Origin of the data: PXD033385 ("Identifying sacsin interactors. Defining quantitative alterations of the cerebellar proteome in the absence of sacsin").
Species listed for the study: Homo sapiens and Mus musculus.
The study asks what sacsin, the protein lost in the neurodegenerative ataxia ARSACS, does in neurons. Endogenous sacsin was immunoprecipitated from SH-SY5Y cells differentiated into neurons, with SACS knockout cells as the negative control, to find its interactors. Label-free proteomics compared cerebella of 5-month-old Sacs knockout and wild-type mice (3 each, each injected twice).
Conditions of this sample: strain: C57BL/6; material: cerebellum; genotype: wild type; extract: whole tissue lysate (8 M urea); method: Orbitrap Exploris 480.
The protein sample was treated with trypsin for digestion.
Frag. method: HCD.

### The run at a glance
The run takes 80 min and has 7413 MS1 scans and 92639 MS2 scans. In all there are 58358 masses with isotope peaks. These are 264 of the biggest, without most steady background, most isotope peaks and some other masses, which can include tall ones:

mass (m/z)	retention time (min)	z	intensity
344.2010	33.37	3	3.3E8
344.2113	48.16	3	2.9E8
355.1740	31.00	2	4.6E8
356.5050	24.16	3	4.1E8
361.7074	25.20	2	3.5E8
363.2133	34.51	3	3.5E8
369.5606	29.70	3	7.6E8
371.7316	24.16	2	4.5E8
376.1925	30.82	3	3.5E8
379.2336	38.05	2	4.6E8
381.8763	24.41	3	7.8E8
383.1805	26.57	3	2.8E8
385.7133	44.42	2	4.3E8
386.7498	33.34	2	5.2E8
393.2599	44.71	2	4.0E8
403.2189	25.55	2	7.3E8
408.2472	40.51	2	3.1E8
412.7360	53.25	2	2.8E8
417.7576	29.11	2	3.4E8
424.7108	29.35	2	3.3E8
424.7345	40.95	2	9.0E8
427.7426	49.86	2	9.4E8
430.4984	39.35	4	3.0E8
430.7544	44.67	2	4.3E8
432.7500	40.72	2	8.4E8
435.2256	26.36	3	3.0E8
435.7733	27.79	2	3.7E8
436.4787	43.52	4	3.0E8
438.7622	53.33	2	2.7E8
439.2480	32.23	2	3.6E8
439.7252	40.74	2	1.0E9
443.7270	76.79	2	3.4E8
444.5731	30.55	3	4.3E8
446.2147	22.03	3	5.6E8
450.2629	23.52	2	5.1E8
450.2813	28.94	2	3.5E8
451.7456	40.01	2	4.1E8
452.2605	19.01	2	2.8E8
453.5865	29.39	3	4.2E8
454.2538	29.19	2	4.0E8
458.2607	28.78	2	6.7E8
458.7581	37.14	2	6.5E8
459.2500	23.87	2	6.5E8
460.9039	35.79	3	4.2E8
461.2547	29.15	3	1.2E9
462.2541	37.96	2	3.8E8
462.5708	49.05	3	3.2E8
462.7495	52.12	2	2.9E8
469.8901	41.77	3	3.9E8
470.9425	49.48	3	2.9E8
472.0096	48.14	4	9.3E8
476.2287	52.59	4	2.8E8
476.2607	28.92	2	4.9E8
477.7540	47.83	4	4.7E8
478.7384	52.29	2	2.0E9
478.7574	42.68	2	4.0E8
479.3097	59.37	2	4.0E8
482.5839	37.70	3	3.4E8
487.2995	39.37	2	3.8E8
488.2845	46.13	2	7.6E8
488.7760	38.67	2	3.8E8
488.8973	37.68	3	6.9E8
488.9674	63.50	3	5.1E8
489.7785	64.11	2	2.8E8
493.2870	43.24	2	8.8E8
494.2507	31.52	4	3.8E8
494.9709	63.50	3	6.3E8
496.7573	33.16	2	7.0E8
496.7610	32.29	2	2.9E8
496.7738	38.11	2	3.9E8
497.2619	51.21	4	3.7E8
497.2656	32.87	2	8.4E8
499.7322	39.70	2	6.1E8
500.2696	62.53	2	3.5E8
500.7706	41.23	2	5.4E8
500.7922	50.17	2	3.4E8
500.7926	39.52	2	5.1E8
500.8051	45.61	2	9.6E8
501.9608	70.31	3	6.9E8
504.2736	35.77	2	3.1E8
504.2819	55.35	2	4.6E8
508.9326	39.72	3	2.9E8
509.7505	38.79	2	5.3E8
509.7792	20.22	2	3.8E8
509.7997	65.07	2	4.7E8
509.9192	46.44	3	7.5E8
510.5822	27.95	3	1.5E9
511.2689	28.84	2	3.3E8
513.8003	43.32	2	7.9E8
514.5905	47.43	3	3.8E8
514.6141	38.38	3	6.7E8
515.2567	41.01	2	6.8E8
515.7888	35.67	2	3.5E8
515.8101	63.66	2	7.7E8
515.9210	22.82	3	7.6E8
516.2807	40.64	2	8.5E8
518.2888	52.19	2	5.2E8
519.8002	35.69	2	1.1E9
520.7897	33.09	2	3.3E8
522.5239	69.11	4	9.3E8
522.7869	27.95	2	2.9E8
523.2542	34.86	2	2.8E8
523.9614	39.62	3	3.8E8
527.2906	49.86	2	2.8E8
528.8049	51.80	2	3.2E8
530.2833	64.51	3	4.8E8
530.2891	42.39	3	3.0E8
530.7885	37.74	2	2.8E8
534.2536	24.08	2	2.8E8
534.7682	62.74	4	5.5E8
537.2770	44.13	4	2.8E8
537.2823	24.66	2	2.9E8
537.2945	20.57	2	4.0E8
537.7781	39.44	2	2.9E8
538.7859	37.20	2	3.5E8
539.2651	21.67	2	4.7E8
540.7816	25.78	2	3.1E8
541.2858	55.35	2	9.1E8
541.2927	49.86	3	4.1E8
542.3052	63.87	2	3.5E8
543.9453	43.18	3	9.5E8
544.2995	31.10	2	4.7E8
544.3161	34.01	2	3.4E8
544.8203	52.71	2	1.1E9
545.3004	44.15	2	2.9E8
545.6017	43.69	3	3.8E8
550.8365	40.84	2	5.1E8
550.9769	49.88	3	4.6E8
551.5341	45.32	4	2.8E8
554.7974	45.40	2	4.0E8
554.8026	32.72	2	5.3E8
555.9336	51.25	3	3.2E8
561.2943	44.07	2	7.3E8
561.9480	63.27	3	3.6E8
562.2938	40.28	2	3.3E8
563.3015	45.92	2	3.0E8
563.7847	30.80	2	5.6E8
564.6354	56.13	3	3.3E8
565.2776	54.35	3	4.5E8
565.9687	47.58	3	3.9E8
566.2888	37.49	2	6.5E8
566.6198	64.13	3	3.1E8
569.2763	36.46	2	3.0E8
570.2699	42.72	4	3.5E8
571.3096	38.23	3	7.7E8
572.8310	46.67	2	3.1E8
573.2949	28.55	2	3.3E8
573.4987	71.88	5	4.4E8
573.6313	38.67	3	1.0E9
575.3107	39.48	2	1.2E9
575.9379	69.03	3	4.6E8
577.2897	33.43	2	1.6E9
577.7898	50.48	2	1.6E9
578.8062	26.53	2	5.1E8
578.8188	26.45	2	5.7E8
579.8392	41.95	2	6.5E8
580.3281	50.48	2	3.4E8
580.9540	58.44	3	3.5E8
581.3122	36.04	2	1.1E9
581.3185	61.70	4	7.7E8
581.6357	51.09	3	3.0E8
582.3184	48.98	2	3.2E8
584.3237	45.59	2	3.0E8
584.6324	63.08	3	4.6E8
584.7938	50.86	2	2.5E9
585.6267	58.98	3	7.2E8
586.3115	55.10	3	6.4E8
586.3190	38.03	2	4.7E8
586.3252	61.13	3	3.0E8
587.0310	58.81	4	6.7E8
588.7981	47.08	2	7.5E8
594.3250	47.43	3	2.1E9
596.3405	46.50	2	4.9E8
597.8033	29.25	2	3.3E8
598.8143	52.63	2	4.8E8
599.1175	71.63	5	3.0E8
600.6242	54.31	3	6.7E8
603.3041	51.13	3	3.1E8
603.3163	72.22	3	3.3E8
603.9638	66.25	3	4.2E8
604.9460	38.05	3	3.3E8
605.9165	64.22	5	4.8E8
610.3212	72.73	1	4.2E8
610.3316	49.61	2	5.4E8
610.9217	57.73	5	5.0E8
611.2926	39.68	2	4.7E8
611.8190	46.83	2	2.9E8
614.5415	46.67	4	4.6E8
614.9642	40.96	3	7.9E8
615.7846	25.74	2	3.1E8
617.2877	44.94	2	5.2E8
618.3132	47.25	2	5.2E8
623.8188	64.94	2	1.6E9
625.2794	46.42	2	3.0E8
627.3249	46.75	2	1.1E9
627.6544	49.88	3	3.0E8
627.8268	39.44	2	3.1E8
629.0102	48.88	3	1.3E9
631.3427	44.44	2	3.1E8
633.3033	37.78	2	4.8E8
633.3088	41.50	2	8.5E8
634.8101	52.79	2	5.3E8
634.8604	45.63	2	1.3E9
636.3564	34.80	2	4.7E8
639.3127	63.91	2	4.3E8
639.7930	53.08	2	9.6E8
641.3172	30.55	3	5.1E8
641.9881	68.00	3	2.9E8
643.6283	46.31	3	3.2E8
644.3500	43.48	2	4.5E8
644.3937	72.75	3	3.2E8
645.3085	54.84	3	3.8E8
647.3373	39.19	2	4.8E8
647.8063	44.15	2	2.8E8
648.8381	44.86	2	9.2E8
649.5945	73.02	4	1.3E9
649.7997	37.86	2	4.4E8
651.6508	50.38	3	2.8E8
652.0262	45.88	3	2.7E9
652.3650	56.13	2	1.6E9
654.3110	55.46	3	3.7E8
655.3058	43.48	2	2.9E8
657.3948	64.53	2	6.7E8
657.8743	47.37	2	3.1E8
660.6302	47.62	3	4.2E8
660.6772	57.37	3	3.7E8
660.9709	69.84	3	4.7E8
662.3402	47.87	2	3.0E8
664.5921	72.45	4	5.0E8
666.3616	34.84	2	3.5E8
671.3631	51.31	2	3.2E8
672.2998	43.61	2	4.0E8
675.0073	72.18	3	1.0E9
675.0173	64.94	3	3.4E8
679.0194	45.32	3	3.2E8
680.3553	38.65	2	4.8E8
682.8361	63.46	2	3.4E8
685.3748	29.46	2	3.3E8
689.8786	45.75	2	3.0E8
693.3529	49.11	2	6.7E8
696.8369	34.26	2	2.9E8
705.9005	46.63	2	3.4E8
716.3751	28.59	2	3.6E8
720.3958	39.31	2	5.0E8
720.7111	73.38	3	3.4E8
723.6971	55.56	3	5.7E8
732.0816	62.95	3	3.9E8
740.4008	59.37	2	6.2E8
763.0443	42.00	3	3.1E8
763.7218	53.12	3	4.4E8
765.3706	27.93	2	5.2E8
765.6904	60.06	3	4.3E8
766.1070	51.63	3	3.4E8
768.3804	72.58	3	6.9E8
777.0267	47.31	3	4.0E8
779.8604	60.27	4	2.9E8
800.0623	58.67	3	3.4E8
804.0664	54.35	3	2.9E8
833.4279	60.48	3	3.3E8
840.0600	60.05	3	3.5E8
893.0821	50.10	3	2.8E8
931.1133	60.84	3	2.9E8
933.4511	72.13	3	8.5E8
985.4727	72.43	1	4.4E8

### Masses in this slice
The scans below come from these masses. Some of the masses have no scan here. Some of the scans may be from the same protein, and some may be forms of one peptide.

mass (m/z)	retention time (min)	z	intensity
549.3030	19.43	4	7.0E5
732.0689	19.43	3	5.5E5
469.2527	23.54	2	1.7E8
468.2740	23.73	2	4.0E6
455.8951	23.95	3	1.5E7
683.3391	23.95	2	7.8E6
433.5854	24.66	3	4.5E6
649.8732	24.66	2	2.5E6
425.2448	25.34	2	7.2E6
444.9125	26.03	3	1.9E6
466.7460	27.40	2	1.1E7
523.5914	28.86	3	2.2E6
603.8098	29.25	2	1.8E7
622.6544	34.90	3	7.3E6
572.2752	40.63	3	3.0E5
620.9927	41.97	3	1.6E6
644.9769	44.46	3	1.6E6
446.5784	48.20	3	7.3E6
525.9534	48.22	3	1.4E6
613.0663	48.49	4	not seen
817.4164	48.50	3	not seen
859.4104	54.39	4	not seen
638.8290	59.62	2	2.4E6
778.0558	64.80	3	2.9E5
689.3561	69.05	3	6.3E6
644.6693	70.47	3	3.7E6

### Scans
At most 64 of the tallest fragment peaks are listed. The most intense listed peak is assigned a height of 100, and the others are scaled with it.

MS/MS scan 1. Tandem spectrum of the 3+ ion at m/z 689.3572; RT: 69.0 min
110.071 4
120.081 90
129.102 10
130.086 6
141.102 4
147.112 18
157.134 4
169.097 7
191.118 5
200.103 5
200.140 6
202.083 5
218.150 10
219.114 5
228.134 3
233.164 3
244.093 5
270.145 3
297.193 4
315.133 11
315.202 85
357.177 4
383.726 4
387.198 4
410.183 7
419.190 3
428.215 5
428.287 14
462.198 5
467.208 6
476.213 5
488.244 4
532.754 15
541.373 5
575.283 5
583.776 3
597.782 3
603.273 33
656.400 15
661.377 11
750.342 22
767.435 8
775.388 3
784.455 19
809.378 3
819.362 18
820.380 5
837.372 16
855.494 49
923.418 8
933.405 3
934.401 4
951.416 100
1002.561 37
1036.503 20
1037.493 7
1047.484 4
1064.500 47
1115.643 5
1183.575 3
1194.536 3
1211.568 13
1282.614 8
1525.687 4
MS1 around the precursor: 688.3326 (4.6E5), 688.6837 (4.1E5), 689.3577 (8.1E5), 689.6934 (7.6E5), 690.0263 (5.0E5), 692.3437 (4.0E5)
Top hit: RTETDFSNLFAQDLLPAK - 99%
Source protein: Glutamate decarboxylase 1 (Gad1, P48318)
Labelled peaks: 951.416 b8+; 120.081 immonium F; 315.202 y3+; 855.494 y8+; 1064.500 b9+; 1002.561 y9+; 603.273 b5+; 750.342 b6+; 1036.503 a9+; 784.455 y7+; 147.112 y1+; 819.362 b7-H2O+; 837.372 b7+; 532.754 b9++; 656.400 y6+; 428.287 y4+; 1211.568 b10+; 218.150 y2+; 129.102 y1-H2O+; 1282.614 b11+; 923.418 a8+; 767.435 y7-NH3+; 169.097 int PA; 410.183 b7-H2O++; 130.086 y1-NH3+; 467.208 b8-H2O++; 200.140 y2-H2O+; 244.093 int QD; 200.103 int AQ; 541.373 y5+; 1115.643 y10+; 428.215 int AQDL; 202.083 int SN; 476.213 b8++; 219.114 int FA; 191.118 int FA-CO; 462.198 int FAQD; 1525.687 b13+; 387.198 b3+; 141.102 int PA-CO; 383.726 y7-H2O++; 357.177 int QDL; 488.244 b4+; 297.193 y3-H2O+; 228.134 int NL; 809.378 a7+; 1183.575 a10+; 933.405 b8-H2O+; 419.190 b7++; 1194.536 b10-NH3+

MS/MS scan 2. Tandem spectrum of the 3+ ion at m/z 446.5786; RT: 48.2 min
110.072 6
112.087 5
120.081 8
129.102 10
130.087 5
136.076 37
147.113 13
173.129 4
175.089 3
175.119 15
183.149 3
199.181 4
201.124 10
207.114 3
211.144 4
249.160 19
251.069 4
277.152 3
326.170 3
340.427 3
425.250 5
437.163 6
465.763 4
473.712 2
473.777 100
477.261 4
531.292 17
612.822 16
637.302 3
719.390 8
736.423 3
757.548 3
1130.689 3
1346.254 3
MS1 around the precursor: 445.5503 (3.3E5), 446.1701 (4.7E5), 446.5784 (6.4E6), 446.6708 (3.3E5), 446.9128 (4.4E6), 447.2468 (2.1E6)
Top hit: LYDPLLEYRR - 99%
Source protein: Phosphatidylinositol-3,5-bisphosphate 3-phosphatase MTMR2 (Mtmr2, Q9Z2D1)
Labelled peaks: 473.777 y7++; 136.076 immonium Y; 249.160 a2+; 531.292 y8++; 612.822 y9++; 175.119 y1+; 719.390 y5-NH3+; 425.250 y6++; 112.087 immonium R-NH3; 211.144 int PL; 477.261 y3-NH3+; 183.149 int PL-CO; 277.152 b2+; 326.170 int DPL

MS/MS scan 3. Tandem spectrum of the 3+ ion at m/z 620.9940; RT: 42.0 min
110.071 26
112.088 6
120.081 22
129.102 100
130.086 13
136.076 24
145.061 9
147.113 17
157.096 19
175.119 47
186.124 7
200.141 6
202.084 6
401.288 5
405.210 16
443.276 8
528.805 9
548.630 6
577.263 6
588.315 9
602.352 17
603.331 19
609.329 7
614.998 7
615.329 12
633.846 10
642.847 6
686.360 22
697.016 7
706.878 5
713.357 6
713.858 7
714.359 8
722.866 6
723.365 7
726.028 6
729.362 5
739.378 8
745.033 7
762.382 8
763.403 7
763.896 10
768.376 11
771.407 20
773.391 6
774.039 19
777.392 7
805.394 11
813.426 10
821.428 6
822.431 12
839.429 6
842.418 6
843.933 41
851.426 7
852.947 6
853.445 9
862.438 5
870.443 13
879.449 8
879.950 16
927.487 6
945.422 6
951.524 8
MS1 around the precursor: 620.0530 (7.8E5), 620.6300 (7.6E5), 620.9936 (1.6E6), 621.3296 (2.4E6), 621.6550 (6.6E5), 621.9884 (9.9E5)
Top hit: YREQVETLRPWIDR - 90%
Source protein: Dystonin (Dst, Q91ZU6)
Labelled peaks: 175.119 y1+; 843.933 b13++; 136.076 immonium Y; 686.360 y5+; 771.407 y12++; 615.329 precursor-NH3+++; 805.394 b6+; 633.846 y10-H2O++; 588.315 b9++; 528.805 y8++; 614.998 precursor-H2O+++; 777.392 a6+; 577.263 b4+; 642.847 y10++; 112.088 immonium R-NH3; 706.878 y11++

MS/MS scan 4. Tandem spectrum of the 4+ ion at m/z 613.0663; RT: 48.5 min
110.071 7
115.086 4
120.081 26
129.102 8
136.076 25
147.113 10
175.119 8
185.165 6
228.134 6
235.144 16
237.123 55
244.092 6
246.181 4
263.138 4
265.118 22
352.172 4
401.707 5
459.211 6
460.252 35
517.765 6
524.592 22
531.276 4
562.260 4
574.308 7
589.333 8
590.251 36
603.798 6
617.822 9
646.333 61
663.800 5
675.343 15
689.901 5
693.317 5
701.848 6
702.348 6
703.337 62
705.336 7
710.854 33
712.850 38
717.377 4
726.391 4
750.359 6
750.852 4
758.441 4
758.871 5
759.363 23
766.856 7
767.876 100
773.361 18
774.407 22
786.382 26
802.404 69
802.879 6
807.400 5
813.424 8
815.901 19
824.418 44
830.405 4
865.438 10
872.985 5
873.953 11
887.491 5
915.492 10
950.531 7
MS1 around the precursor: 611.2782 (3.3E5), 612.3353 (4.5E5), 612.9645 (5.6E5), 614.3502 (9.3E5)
Top hit: RNMGMIVINEGSLDGTRETLSR - 90%
Source protein: Phospholipid-transporting ATPase IA (Atp8a1, P70704)
Labelled peaks: 767.876 y14++; 802.404 b7+; 703.337 b6+; 646.333 y12++; 824.418 y15++; 590.251 b5+; 460.252 y8++; 710.854 y13++; 759.363 y14-NH3++; 774.407 a7+; 815.901 y15-NH3++; 675.343 a6+; 873.953 y16++; 915.492 b8+; 865.438 y16-NH3++; 617.822 y11++; 175.119 y1+; 574.308 y10++; 228.134 int IN; 702.348 y13-NH3++; 701.848 y13-H2O++; 459.211 b4+; 517.765 y9++; 244.092 int NE; 758.871 y14-H2O++; 887.491 a8+; 401.707 b7++; 562.260 a5+; 352.172 b6++

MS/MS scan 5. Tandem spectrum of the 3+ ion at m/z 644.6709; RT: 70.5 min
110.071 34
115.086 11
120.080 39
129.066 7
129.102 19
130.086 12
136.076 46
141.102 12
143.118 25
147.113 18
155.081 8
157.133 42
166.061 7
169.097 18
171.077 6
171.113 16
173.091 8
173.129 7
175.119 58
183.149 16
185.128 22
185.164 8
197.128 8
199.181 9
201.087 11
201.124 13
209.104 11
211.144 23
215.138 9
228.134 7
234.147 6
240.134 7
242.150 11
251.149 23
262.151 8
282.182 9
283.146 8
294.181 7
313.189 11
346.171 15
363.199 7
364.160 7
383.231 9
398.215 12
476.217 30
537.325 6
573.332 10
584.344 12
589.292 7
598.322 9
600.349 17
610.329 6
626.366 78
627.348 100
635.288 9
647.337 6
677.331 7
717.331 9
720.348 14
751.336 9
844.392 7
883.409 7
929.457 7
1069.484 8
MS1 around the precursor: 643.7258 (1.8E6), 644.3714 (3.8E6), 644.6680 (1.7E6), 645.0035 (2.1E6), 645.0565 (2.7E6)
Top hit: AIGAVPLIQGEYMIPCEK - 99%
Source protein: Cathepsin D (Ctsd, P18242)
Labelled peaks: 136.076 immonium Y; 157.133 a2+; 476.217 y4+; 185.128 b2+; 129.102 y1-H2O+; 147.113 y1+; 720.348 y6+; 130.086 y1-NH3+; 242.150 b3+; 313.189 b4+; 1069.484 y9+; 883.409 y7+; 589.292 y5+; 228.134 int GAV

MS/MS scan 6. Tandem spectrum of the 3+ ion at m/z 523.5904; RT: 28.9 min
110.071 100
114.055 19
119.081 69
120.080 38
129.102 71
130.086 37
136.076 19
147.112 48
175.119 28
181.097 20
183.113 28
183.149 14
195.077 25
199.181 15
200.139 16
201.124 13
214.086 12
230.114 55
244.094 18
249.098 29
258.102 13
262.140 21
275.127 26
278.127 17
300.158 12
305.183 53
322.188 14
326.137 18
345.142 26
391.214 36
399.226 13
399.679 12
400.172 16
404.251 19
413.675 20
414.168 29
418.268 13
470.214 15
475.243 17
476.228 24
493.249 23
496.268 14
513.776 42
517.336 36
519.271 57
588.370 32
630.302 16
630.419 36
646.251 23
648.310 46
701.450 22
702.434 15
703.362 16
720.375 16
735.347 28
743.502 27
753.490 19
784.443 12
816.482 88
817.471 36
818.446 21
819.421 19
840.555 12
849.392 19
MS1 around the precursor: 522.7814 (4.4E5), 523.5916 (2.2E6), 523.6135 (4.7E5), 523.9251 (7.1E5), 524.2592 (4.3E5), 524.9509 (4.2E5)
Top hit: QHLNLNNSEQLCR - 99%
Source protein: Phosphatidylserine lipase ABHD16A (Abhd16a, Q9Z1Q2)
Labelled peaks: 110.071 immonium H; 519.271 y4+; 648.310 y5+; 391.214 y3+; 249.098 b2-NH3+; 735.347 y6+; 175.119 y1+; 345.142 int SEQ; 476.228 b4-NH3+; 493.249 b4+; 849.392 y7+; 475.243 b4-H2O+; 278.127 y2+; 720.375 b6+; 703.362 b6-NH3+; 630.302 y5-H2O+

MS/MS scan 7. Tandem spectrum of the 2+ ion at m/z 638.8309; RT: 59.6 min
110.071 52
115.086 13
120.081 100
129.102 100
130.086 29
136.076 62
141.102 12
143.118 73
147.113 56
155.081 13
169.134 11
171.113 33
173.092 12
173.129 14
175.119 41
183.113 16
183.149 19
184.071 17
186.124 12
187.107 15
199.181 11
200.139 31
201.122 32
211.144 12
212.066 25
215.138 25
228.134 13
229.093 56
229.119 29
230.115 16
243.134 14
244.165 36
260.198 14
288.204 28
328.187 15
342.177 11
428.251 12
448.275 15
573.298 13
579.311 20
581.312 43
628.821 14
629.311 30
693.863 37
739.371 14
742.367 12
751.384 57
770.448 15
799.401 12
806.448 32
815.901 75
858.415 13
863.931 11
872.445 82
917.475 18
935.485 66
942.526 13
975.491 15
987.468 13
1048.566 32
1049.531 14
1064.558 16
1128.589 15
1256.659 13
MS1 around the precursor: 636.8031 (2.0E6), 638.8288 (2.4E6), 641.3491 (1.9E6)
Top hit: NNIENLMSTLK - 99%
Source protein: Dystonin (Dst, Q91ZU6)
Labelled peaks: 129.102 y1-H2O+; 935.485 y8+; 147.113 y1+; 229.093 b2+; 1048.566 y9+; 806.448 y7+; 130.086 y1-NH3+; 212.066 b2-NH3+; 579.311 y5+; 917.475 y8-H2O+; 448.275 y4+; 260.198 y2+; 573.298 y10-NH3++; 342.177 b3+

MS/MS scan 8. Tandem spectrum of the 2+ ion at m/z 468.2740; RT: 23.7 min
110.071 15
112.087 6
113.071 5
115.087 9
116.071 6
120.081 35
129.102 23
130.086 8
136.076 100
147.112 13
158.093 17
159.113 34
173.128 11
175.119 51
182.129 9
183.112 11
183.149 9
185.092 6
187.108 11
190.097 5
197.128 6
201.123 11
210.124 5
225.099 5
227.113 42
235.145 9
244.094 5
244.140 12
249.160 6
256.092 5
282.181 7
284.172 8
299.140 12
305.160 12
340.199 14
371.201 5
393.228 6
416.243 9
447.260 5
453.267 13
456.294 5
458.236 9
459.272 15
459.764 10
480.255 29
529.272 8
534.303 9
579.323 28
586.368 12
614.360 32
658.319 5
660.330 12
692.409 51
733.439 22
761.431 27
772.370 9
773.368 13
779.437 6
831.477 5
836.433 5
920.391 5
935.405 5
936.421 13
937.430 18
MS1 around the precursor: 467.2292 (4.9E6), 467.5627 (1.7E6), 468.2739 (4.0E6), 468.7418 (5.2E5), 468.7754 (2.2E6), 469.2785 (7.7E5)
Top hit: SRLVSAFR - 99%
Source protein: Glutamate decarboxylase 1 (Gad1, P48318)
Labelled peaks: 175.119 y1+; 692.409 y6+; 227.113 b2-NH3+; 120.081 immonium F; 159.113 int VS-CO; 614.360 b6+; 480.255 y4+; 579.323 y5+; 761.431 b7+; 733.439 a7+; 158.093 y1-NH3+; 459.272 precursor-H2O++; 340.199 b3-NH3+; 586.368 a6+; 305.160 y2-NH3+; 244.140 b2+; 187.108 int VS; 459.764 precursor-NH3++; 416.243 y7-NH3++; 112.087 immonium R-NH3; 393.228 y3+; 456.294 b4+; 831.477 y7-NH3+

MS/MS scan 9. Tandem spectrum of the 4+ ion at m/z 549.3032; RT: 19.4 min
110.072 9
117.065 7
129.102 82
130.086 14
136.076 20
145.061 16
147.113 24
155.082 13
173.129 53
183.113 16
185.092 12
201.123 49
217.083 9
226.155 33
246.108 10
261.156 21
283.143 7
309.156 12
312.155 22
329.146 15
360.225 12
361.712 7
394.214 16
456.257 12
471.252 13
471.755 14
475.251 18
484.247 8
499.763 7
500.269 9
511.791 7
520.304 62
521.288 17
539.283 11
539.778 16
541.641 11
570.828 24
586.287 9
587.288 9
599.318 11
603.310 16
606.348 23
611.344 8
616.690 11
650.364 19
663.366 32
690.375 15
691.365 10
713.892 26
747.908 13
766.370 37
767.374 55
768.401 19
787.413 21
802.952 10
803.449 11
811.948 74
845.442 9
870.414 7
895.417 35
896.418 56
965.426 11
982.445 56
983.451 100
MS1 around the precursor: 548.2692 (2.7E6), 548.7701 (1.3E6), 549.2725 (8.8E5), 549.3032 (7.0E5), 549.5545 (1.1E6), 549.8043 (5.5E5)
Top hit: SGTTPKPVTNATPGRTPLRDK - 99%
Source protein: Cell division cycle 5-like protein (Cdc5l, Q6A068)
Labelled peaks: 129.102 y1-H2O+; 811.948 y15++; 520.304 y9++; 663.366 y12++; 713.892 y13++; 147.113 y1+; 570.828 y10++; 606.348 y11++; 650.364 y18+++; 145.061 b2+; 329.146 b4-H2O+; 130.086 y1-NH3+; 803.449 y15-NH3++; 541.641 y15+++; 616.690 y17+++; 246.108 b3+; 802.952 y15-H2O++; 611.344 y5-NH3+; 511.791 y9-NH3++; 117.065 a2+

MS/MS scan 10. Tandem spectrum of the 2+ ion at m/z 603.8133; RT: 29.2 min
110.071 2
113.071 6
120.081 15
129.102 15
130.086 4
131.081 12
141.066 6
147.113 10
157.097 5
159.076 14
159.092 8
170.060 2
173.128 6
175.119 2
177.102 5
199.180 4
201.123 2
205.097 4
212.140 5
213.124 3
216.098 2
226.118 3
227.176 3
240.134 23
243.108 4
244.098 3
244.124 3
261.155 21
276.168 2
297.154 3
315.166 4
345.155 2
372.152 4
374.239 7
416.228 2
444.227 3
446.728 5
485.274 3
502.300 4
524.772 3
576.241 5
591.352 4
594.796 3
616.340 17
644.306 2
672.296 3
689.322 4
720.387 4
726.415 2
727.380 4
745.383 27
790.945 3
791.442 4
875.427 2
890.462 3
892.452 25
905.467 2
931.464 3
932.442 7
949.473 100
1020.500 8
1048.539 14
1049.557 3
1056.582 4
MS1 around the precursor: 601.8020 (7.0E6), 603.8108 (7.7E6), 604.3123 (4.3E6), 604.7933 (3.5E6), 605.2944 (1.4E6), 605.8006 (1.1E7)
Top hit: GTVGFENQINK - 90%
Source protein: Glutamate decarboxylase 1 (Gad1, P48318)
Labelled peaks: 949.473 y8+; 745.383 y6+; 892.452 y7+; 240.134 b3-H2O+; 261.155 y2+; 616.340 y5+; 129.102 y1-H2O+; 120.081 immonium F; 159.076 b2+; 1048.539 y9+; 131.081 a2+; 147.113 y1+; 374.239 y3+; 932.442 y8-NH3+; 173.128 int TV-CO; 141.066 b2-H2O+; 177.102 int GF-CO; 157.097 int VG; 446.728 y7++; 130.086 y1-NH3+; 315.166 b4+; 727.380 y6-H2O+; 243.108 int NQ; 372.152 int ENQ; 205.097 int GF; 502.300 y4+; 524.772 y9++; 297.154 b4-H2O+; 444.227 b5-H2O+; 931.464 y8-H2O+; 485.274 y4-NH3+; 201.123 int TV; 875.427 y7-NH3+

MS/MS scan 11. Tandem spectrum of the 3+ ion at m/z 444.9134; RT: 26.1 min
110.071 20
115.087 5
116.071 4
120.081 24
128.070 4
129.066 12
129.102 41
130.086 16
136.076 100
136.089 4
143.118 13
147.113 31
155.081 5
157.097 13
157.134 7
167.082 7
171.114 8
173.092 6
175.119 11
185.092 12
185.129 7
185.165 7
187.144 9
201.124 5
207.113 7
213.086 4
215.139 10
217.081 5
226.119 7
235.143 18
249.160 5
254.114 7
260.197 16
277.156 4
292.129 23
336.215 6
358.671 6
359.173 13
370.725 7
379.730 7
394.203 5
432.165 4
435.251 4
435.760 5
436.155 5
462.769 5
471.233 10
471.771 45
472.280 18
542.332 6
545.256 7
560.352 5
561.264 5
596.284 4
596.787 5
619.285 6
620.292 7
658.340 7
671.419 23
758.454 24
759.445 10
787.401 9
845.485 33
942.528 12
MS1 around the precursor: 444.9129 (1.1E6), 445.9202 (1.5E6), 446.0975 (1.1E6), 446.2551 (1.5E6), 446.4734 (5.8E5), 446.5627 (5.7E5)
Top hit: GAYVPSSPTRLGK - 99%
Source protein: WD repeat domain phosphoinositide-interacting protein 2 (Wipi2, Q80W47)
Labelled peaks: 136.076 immonium Y; 471.771 y9++; 129.102 y1-H2O+; 845.485 y8+; 147.113 y1+; 758.454 y7+; 671.419 y6+; 292.129 b3+; 130.086 y1-NH3+; 157.097 int PS-CO; 143.118 int LG-CO; 129.066 b2+; 942.528 y9+; 185.092 int PS; 171.114 int LG; 370.725 y7-H2O++; 167.082 int PS-H2O; 379.730 y7++; 336.215 y6++; 462.769 y9-H2O++

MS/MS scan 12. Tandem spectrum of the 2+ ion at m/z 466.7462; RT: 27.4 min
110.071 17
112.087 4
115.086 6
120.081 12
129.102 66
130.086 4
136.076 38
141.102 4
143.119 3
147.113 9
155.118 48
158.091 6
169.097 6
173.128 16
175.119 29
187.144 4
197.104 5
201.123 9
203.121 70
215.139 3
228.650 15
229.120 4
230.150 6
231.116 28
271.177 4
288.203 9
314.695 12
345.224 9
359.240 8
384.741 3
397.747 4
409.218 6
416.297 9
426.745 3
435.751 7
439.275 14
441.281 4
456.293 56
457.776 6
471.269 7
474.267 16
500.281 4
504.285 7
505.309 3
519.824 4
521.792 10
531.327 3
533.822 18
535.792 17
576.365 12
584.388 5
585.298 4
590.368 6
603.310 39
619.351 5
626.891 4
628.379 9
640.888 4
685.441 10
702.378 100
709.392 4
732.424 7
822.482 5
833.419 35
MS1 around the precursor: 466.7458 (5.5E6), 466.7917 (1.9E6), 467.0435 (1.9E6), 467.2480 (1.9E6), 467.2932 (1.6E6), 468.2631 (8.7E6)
Top hit: VMVEEGLR - 99%
Source protein: Phosphatidylserine lipase ABHD16A (Abhd16a, Q9Z1Q2)
Labelled peaks: 702.378 y6+; 203.121 a2+; 603.310 y5+; 833.419 y7+; 175.119 y1+; 231.116 b2+; 474.267 y4+; 345.224 y3+; 288.203 y2+; 158.091 y1-NH3+; 271.177 y2-NH3+; 112.087 immonium R-NH3; 585.298 y5-H2O+

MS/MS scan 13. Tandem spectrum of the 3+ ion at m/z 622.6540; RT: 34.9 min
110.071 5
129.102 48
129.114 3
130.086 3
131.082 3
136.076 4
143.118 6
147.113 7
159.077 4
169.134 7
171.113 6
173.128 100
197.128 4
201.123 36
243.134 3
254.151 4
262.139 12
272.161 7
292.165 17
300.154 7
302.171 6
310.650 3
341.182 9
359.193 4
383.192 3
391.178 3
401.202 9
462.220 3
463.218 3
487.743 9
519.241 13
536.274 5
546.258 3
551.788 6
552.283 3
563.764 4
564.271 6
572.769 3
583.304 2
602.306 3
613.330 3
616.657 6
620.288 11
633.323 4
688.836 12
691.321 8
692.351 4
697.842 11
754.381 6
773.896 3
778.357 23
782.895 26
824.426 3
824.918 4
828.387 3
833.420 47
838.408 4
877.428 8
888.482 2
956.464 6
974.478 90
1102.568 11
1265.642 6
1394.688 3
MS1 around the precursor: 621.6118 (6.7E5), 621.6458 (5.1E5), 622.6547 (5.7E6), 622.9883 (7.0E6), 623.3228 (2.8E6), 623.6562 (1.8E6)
Top hit: SLTGIEYKPVSATGAEDK - 99%
Source protein: Bifunctional glutamate/proline--tRNA ligase (Eprs1, Q8CGC7)
Labelled peaks: 173.128 a2+; 974.478 y10+; 129.102 y1-H2O+; 833.420 y16++; 201.123 b2+; 782.895 y15++; 778.357 y8+; 292.165 int YK; 519.241 y5+; 688.836 y13-H2O++; 262.139 y2+; 697.842 y13++; 620.288 y6+; 1102.568 y11+; 487.743 y10++; 341.182 b4-H2O+; 401.202 int TGIE; 691.321 y7+; 877.428 y9+; 147.113 y1+; 169.134 int PV-CO; 272.161 int LTG; 300.154 int GIE; 171.113 int GI; 551.788 y11++; 956.464 y10-H2O+; 1265.642 y12+; 302.171 b3+; 754.381 y14++; 143.118 int GI-CO; 616.657 precursor-H2O+++; 159.077 int TG; 633.323 y12++; 254.151 int LTG-H2O; 136.076 immonium Y; 197.128 int PV; 359.193 b4+; 130.086 y1-NH3+; 243.134 int IE; 463.218 int GIEY; 1394.688 y13+; 462.220 y4+; 773.896 y15-H2O++; 391.178 y3+; 310.650 y6++; 131.082 int TG-CO; 583.304 b6-H2O+

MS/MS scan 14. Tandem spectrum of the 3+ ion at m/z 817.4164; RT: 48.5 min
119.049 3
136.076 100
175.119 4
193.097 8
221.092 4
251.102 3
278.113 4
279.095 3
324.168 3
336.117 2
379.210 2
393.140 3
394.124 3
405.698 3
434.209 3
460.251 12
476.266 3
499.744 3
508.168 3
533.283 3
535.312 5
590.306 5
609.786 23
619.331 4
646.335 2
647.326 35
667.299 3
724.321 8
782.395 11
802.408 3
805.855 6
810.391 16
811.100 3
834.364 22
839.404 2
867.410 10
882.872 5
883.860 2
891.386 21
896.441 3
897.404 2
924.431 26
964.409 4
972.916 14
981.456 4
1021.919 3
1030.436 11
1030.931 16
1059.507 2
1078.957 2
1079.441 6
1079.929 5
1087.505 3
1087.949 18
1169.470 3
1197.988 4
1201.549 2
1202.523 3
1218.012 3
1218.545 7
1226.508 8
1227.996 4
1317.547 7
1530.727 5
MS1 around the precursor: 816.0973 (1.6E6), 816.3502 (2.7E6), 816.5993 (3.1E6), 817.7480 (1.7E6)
Top hit: RNMGMIVINEGSLDGTRETLSR at M+1 - 45%
Source protein: Phospholipid-transporting ATPase IA (Atp8a1, P70704), if the peptide is right
Labelled peaks: 460.251 y8++; 1530.727 b14+; 175.119 y1+; 802.408 b7+; 646.335 y12++

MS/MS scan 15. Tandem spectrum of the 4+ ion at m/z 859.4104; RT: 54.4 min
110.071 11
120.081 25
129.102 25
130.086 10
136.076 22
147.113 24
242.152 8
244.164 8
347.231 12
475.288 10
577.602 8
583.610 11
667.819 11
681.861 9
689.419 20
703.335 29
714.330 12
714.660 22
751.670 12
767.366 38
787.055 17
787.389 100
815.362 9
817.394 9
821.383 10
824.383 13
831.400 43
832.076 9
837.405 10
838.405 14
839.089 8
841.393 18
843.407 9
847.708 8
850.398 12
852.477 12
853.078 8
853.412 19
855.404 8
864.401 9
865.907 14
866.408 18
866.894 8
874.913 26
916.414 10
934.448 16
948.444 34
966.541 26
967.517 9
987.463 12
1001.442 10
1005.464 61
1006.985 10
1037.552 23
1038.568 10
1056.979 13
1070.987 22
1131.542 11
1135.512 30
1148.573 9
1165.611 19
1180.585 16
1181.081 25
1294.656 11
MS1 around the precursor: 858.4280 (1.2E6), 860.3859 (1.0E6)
Top hit: RMYEQQRDNLAQQSFNMEQANYTIQSLK - 99%
Source protein: Charged multivesicular body protein 5 (Chmp5, Q9D7S9)
Labelled peaks: 1005.464 b16++; 831.400 b13++; 767.366 b12++; 948.444 b15++; 1135.512 b18++; 703.335 b11++; 874.913 b14++; 966.541 y8+; 129.102 y1-H2O+; 120.081 immonium F; 147.113 y1+; 1037.552 y9+; 136.076 immonium Y; 714.660 b17+++ 13C; 1070.987 b17++; 689.419 y6+; 1165.611 y10+; 866.408 b14-NH3++; 865.907 b14-H2O++; 714.330 b17+++; 852.477 y7+; 987.463 b24+++; 347.231 y3+; 1294.656 y11+; 667.819 b10++; 583.610 b14+++; 475.288 y4+; 130.086 y1-NH3+; 1006.985 y17-NH3++; 242.152 int IQ

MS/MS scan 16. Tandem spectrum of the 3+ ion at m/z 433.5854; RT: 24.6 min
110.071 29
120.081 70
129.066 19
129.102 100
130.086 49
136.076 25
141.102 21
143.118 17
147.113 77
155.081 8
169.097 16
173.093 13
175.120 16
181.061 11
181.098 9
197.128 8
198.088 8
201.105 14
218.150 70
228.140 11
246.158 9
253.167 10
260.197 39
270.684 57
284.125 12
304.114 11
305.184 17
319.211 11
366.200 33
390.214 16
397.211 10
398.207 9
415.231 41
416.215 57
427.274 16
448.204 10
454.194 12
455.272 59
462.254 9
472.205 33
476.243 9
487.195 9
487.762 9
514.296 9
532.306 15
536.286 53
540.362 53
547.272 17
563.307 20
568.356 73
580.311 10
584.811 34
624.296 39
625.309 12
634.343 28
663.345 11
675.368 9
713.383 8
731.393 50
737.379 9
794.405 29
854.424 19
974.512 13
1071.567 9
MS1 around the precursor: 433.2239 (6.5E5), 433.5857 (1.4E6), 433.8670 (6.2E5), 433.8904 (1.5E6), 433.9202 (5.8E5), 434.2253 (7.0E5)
Top hit: IRQGLPATSDIK - 99%
Source protein: Phospholipid-transporting ATPase IA (Atp8a1, P70704)
Labelled peaks: 129.102 y1-H2O+; 147.113 y1+; 568.356 b5+; 455.272 b4+; 540.362 a5+; 731.393 y7+; 130.086 y1-NH3+; 260.197 y2+; 366.200 y7++; 472.205 int PATSD; 634.343 y6+; 563.307 y5+; 427.274 a4+; 304.114 int TSD; 228.140 b4++; 253.167 b2-NH3+; 462.254 y4+; 713.383 y7-H2O+
Probable co-eluting peptide: MPPGEIKVDDAK, charge 3, m/z 433.89; its peaks: 218.150 y2+; 448.204 y4+; 547.272 y5+; 675.368 y6+; 974.512 y9+; 1071.567 y10+

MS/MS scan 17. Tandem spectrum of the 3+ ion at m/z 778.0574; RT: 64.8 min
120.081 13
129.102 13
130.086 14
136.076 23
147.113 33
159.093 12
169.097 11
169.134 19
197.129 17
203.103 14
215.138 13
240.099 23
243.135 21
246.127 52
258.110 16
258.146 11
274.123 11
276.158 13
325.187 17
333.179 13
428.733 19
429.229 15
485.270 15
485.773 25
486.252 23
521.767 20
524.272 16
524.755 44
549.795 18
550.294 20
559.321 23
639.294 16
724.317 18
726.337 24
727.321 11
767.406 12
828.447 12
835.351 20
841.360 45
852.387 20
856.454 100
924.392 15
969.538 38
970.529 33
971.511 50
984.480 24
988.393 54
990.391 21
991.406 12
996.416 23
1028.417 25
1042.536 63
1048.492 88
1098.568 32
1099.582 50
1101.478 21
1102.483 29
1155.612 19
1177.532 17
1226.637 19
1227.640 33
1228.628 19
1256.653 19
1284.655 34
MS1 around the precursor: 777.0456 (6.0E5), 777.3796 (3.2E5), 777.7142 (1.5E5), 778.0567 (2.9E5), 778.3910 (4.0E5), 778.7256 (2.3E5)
Top hit: WERLTVADALEPVQFEDGEK - 90%
Source protein: cAMP-dependent protein kinase type I-beta regulatory subunit (Prkar1b, P12849)
Labelled peaks: 856.454 b7+; 1048.492 y9+; 1042.536 b9+; 971.511 b8+; 524.755 y9++; 1284.655 b11+; 147.113 y1+; 486.252 b8++; 243.135 int LE; 852.387 y7+; 835.351 y7-NH3+; 521.767 b9++; 169.134 int PV-CO; 428.733 b7++; 1155.612 b10+; 724.317 y6+; 325.187 int PVQ; 1177.532 y10+; 197.129 int PV; 258.110 int ADA; 130.086 y1-NH3+; 276.158 y2+; 120.081 immonium F; 333.179 y3+; 129.102 y1-H2O+; 215.138 int LT; 159.093 immonium W; 767.406 b6-H2O+; 258.146 y2-H2O+

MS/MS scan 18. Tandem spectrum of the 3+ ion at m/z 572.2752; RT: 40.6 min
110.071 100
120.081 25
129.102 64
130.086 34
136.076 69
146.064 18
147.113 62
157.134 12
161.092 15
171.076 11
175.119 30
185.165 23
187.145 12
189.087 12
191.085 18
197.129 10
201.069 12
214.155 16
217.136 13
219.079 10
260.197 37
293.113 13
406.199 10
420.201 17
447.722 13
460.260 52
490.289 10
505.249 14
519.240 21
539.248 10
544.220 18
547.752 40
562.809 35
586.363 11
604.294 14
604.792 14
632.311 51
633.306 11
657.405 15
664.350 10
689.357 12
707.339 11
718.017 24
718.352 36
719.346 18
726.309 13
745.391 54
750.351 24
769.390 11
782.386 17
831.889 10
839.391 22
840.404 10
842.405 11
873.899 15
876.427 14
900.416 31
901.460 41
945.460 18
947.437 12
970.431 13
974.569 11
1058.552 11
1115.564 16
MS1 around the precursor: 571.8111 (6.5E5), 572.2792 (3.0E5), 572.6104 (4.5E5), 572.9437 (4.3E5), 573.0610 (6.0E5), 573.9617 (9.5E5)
Top hit: DSKHEELMLGDPCLK - 99%
Source protein: Bifunctional glutamate/proline--tRNA ligase (Eprs1, Q8CGC7)
Labelled peaks: 110.071 immonium H; 129.102 y1-H2O+; 147.113 y1+; 745.391 y7+; 460.260 y4+; 632.311 y6+; 260.197 y2+; 130.086 y1-NH3+; 839.391 b7+; 420.201 b7++; 876.427 y8+; 970.431 b8+; 726.309 b6+

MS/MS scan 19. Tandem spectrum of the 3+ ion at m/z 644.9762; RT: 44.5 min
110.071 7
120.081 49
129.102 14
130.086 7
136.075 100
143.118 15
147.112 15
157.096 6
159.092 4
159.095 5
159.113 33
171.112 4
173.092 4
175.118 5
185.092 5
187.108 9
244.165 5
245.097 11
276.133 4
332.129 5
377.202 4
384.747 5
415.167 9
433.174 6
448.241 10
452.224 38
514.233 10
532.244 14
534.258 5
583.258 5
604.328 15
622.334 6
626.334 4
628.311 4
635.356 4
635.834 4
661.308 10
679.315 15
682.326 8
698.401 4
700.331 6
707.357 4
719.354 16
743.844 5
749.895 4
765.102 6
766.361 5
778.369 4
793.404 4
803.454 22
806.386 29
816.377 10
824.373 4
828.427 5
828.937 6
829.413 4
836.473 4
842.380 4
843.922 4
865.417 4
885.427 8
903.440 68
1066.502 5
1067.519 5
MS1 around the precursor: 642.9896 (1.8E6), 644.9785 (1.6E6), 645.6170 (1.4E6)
Top hit: NGVQSESLNTPQNGNAFR - 60%
Source protein: Cysteine-rich secretory protein LCCL domain-containing 2 (Crispld2, Q8BZQ2), if the peptide is right
Labelled peaks: 903.440 y8+; 120.081 immonium F; 452.224 y8++; 806.386 y7+; 661.308 y6-NH3+; 175.118 y1+

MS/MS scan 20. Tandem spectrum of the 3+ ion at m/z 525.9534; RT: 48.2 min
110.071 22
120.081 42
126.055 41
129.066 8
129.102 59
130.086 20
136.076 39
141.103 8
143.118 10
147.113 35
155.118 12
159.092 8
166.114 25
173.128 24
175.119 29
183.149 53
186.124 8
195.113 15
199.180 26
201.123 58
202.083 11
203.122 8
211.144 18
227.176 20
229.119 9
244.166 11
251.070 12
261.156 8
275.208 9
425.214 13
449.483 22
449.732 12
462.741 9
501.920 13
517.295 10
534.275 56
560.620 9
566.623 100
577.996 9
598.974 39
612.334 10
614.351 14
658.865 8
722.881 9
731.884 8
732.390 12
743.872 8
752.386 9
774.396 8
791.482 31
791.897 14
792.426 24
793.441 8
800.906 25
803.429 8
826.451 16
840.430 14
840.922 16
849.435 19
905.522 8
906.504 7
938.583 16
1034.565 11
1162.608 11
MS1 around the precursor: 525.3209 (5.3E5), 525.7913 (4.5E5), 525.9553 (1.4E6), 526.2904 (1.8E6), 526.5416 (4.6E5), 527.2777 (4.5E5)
Top hit: LSNVQELFLRDNK - 99%
Source protein: SLIT and NTRK-like protein 1 (Slitrk1, Q810C1)
Labelled peaks: 129.102 y1-H2O+; 201.123 b2+; 120.081 immonium F; 147.113 y1+; 792.426 y6+; 173.128 a2+; 130.086 y1-NH3+; 732.390 y12++ 13C; 1162.608 y9+; 1034.565 y8+; 722.881 y12-H2O++; 905.522 y7+; 261.156 y2+; 731.884 y12++

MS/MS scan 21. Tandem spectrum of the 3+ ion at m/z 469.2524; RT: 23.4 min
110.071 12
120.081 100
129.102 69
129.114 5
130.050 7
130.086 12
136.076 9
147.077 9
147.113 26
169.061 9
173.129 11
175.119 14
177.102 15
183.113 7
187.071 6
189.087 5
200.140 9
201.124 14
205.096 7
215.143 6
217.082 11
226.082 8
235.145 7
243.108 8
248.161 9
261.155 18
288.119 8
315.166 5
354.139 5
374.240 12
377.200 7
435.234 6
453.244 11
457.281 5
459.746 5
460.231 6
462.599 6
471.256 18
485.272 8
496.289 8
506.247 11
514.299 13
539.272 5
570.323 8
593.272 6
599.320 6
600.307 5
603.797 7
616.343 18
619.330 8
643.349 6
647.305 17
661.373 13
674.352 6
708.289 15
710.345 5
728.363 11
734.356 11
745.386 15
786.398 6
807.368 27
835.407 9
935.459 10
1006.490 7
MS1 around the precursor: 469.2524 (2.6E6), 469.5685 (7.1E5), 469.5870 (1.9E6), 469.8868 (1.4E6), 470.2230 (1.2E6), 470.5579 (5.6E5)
Compared with scan 10, the neutral mass is about 199.12 Da heavier. The peaks in common include scan 10's y1+, y2+, y3+, y5+ and y6+. Shifted by that mass: that scan's b4+ to 514.299 (b6+ here).
Top hit: AKGTVGFENQINK - 99%
Source protein: Glutamate decarboxylase 1 (Gad1, P48318)
Labelled peaks: 120.081 b3-H2O++; 129.102 y1-H2O+; 147.113 y1+; 616.343 y5+; 261.155 y2+; 745.386 y6+; 514.299 b6+; 661.373 b7+; 130.086 y1-NH3+; 374.240 y3+; 728.363 y6-NH3+; 200.140 b2+; 496.289 b6-H2O+; 485.272 y4-NH3+; 183.113 b2-NH3+; 599.320 y5-NH3+; 643.349 b7-H2O+; 457.281 b5+; 315.166 int GTVG
Probable co-eluting peptide: KGPSTVTDLEETK, charge 3, m/z 468.91; its peaks: 248.161 y2+; 471.256 b5+; 506.247 y4+; 570.323 b6+; 619.330 y5+; 734.356 y6+; 786.398 b8+; 835.407 y7+

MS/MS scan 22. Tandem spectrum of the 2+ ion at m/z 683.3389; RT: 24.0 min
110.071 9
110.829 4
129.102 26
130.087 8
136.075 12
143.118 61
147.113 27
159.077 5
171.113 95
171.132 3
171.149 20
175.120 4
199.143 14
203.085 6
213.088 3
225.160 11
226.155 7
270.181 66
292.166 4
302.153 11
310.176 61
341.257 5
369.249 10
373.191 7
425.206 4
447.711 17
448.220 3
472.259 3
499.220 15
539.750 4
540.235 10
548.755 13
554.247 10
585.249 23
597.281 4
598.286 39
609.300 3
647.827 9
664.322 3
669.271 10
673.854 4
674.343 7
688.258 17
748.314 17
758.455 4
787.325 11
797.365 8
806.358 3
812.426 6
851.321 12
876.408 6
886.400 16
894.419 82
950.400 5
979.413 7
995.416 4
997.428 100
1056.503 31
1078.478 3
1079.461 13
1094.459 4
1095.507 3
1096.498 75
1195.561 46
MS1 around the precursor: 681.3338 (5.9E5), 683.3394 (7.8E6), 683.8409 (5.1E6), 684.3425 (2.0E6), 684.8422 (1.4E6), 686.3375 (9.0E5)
Top hit: AVVVCPKDEDYK - 99%
Source protein: Heterogeneous nuclear ribonucleoprotein U (Hnrnpu, Q8VEK3)
Labelled peaks: 997.428 y8+; 171.113 b2+; 894.419 y7+; 1096.498 y9+; 270.181 b3+; 143.118 a2+; 310.176 y2+; 1195.561 y10+; 598.286 y10++; 1056.503 b10+; 147.113 y1+; 129.102 y1-H2O+; 585.249 int PKDED; 171.149 int VV-CO; 447.711 y7++; 748.314 int PKDEDY; 499.220 y8++; 199.143 int VV; 548.755 y9++; 1079.461 y9-NH3+; 136.075 immonium Y; 302.153 int VVC; 554.247 y4+; 669.271 y5+; 369.249 b4+; 540.235 y9-NH3++; 647.827 y11++; 130.087 y1-NH3+; 797.365 y6+; 979.413 y8-H2O+; 226.155 int PK; 203.085 int VC; 876.408 y7-H2O+; 812.426 b8+; 341.257 a4+; 292.166 y2-H2O+; 425.206 y3+; 539.750 y9-H2O++; 1078.478 y9-H2O+; 472.259 b5+

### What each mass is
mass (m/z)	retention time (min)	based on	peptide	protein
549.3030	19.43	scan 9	SGTTPKPVTNATPGRTPLRDK	Cdc5l
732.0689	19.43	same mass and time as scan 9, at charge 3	SGTTPKPVTNATPGRTPLRDK	Cdc5l
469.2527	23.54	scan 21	AKGTVGFENQINK	Gad1
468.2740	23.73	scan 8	SRLVSAFR	Gad1
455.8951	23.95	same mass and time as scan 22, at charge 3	AVVVCPKDEDYK	Hnrnpu
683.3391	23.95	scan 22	AVVVCPKDEDYK	Hnrnpu
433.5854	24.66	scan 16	IRQGLPATSDIK	Atp8a1
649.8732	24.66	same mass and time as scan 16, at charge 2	IRQGLPATSDIK	Atp8a1
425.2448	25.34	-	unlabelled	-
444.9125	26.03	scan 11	GAYVPSSPTRLGK	Wipi2
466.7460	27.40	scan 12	VMVEEGLR	Abhd16a
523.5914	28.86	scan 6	QHLNLNNSEQLCR	Abhd16a
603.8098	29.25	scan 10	GTVGFENQINK	Gad1
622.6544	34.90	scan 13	SLTGIEYKPVSATGAEDK	Eprs1
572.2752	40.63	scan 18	DSKHEELMLGDPCLK	Eprs1
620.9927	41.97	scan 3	YREQVETLRPWIDR	Dst
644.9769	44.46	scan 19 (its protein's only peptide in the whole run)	NGVQSESLNTPQNGNAFR (uncertain)	Crispld2, if the peptide is right (rests on one peptide)
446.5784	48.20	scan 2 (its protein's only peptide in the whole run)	LYDPLLEYRR	Mtmr2 (rests on one peptide)
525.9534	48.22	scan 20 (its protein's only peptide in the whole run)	LSNVQELFLRDNK	Slitrk1 (rests on one peptide)
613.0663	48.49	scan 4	RNMGMIVINEGSLDGTRETLSR	Atp8a1
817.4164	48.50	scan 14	RNMGMIVINEGSLDGTRETLSR at M+1 (only a guess)	Atp8a1, if the peptide is right
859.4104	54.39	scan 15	RMYEQQRDNLAQQSFNMEQANYTIQSLK	Chmp5
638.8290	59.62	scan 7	NNIENLMSTLK	Dst
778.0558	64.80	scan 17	WERLTVADALEPVQFEDGEK	Prkar1b
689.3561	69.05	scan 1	RTETDFSNLFAQDLLPAK	Gad1
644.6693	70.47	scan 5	AIGAVPLIQGEYMIPCEK	Ctsd

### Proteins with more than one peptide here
- Scans 1, 8, 10 and 21: 4 peptides of Glutamate decarboxylase 1 (Gad1, P48318). These scans cover residues 60-67, 89-106 and 469-481 of its 593 residues.
- Scans 3 and 7: 2 peptides of Dystonin (Dst, Q91ZU6). These scans cover residues 1205-1215 and 4891-4904 of its 7393 residues.
- Scans 4 and 16: 2 peptides of Phospholipid-transporting ATPase IA (Atp8a1, P70704). These scans cover residues 196-207 and 704-725 of its 1164 residues. Scan 14 may belong here too.
- Scans 6 and 12: 2 peptides of Phosphatidylserine lipase ABHD16A (Abhd16a, Q9Z1Q2). These scans cover residues 405-417 and 461-468 of its 558 residues.
- Scans 13 and 18: 2 peptides of Bifunctional glutamate/proline--tRNA ligase (Eprs1, Q8CGC7). These scans cover residues 648-662 and 944-961 of its 1512 residues.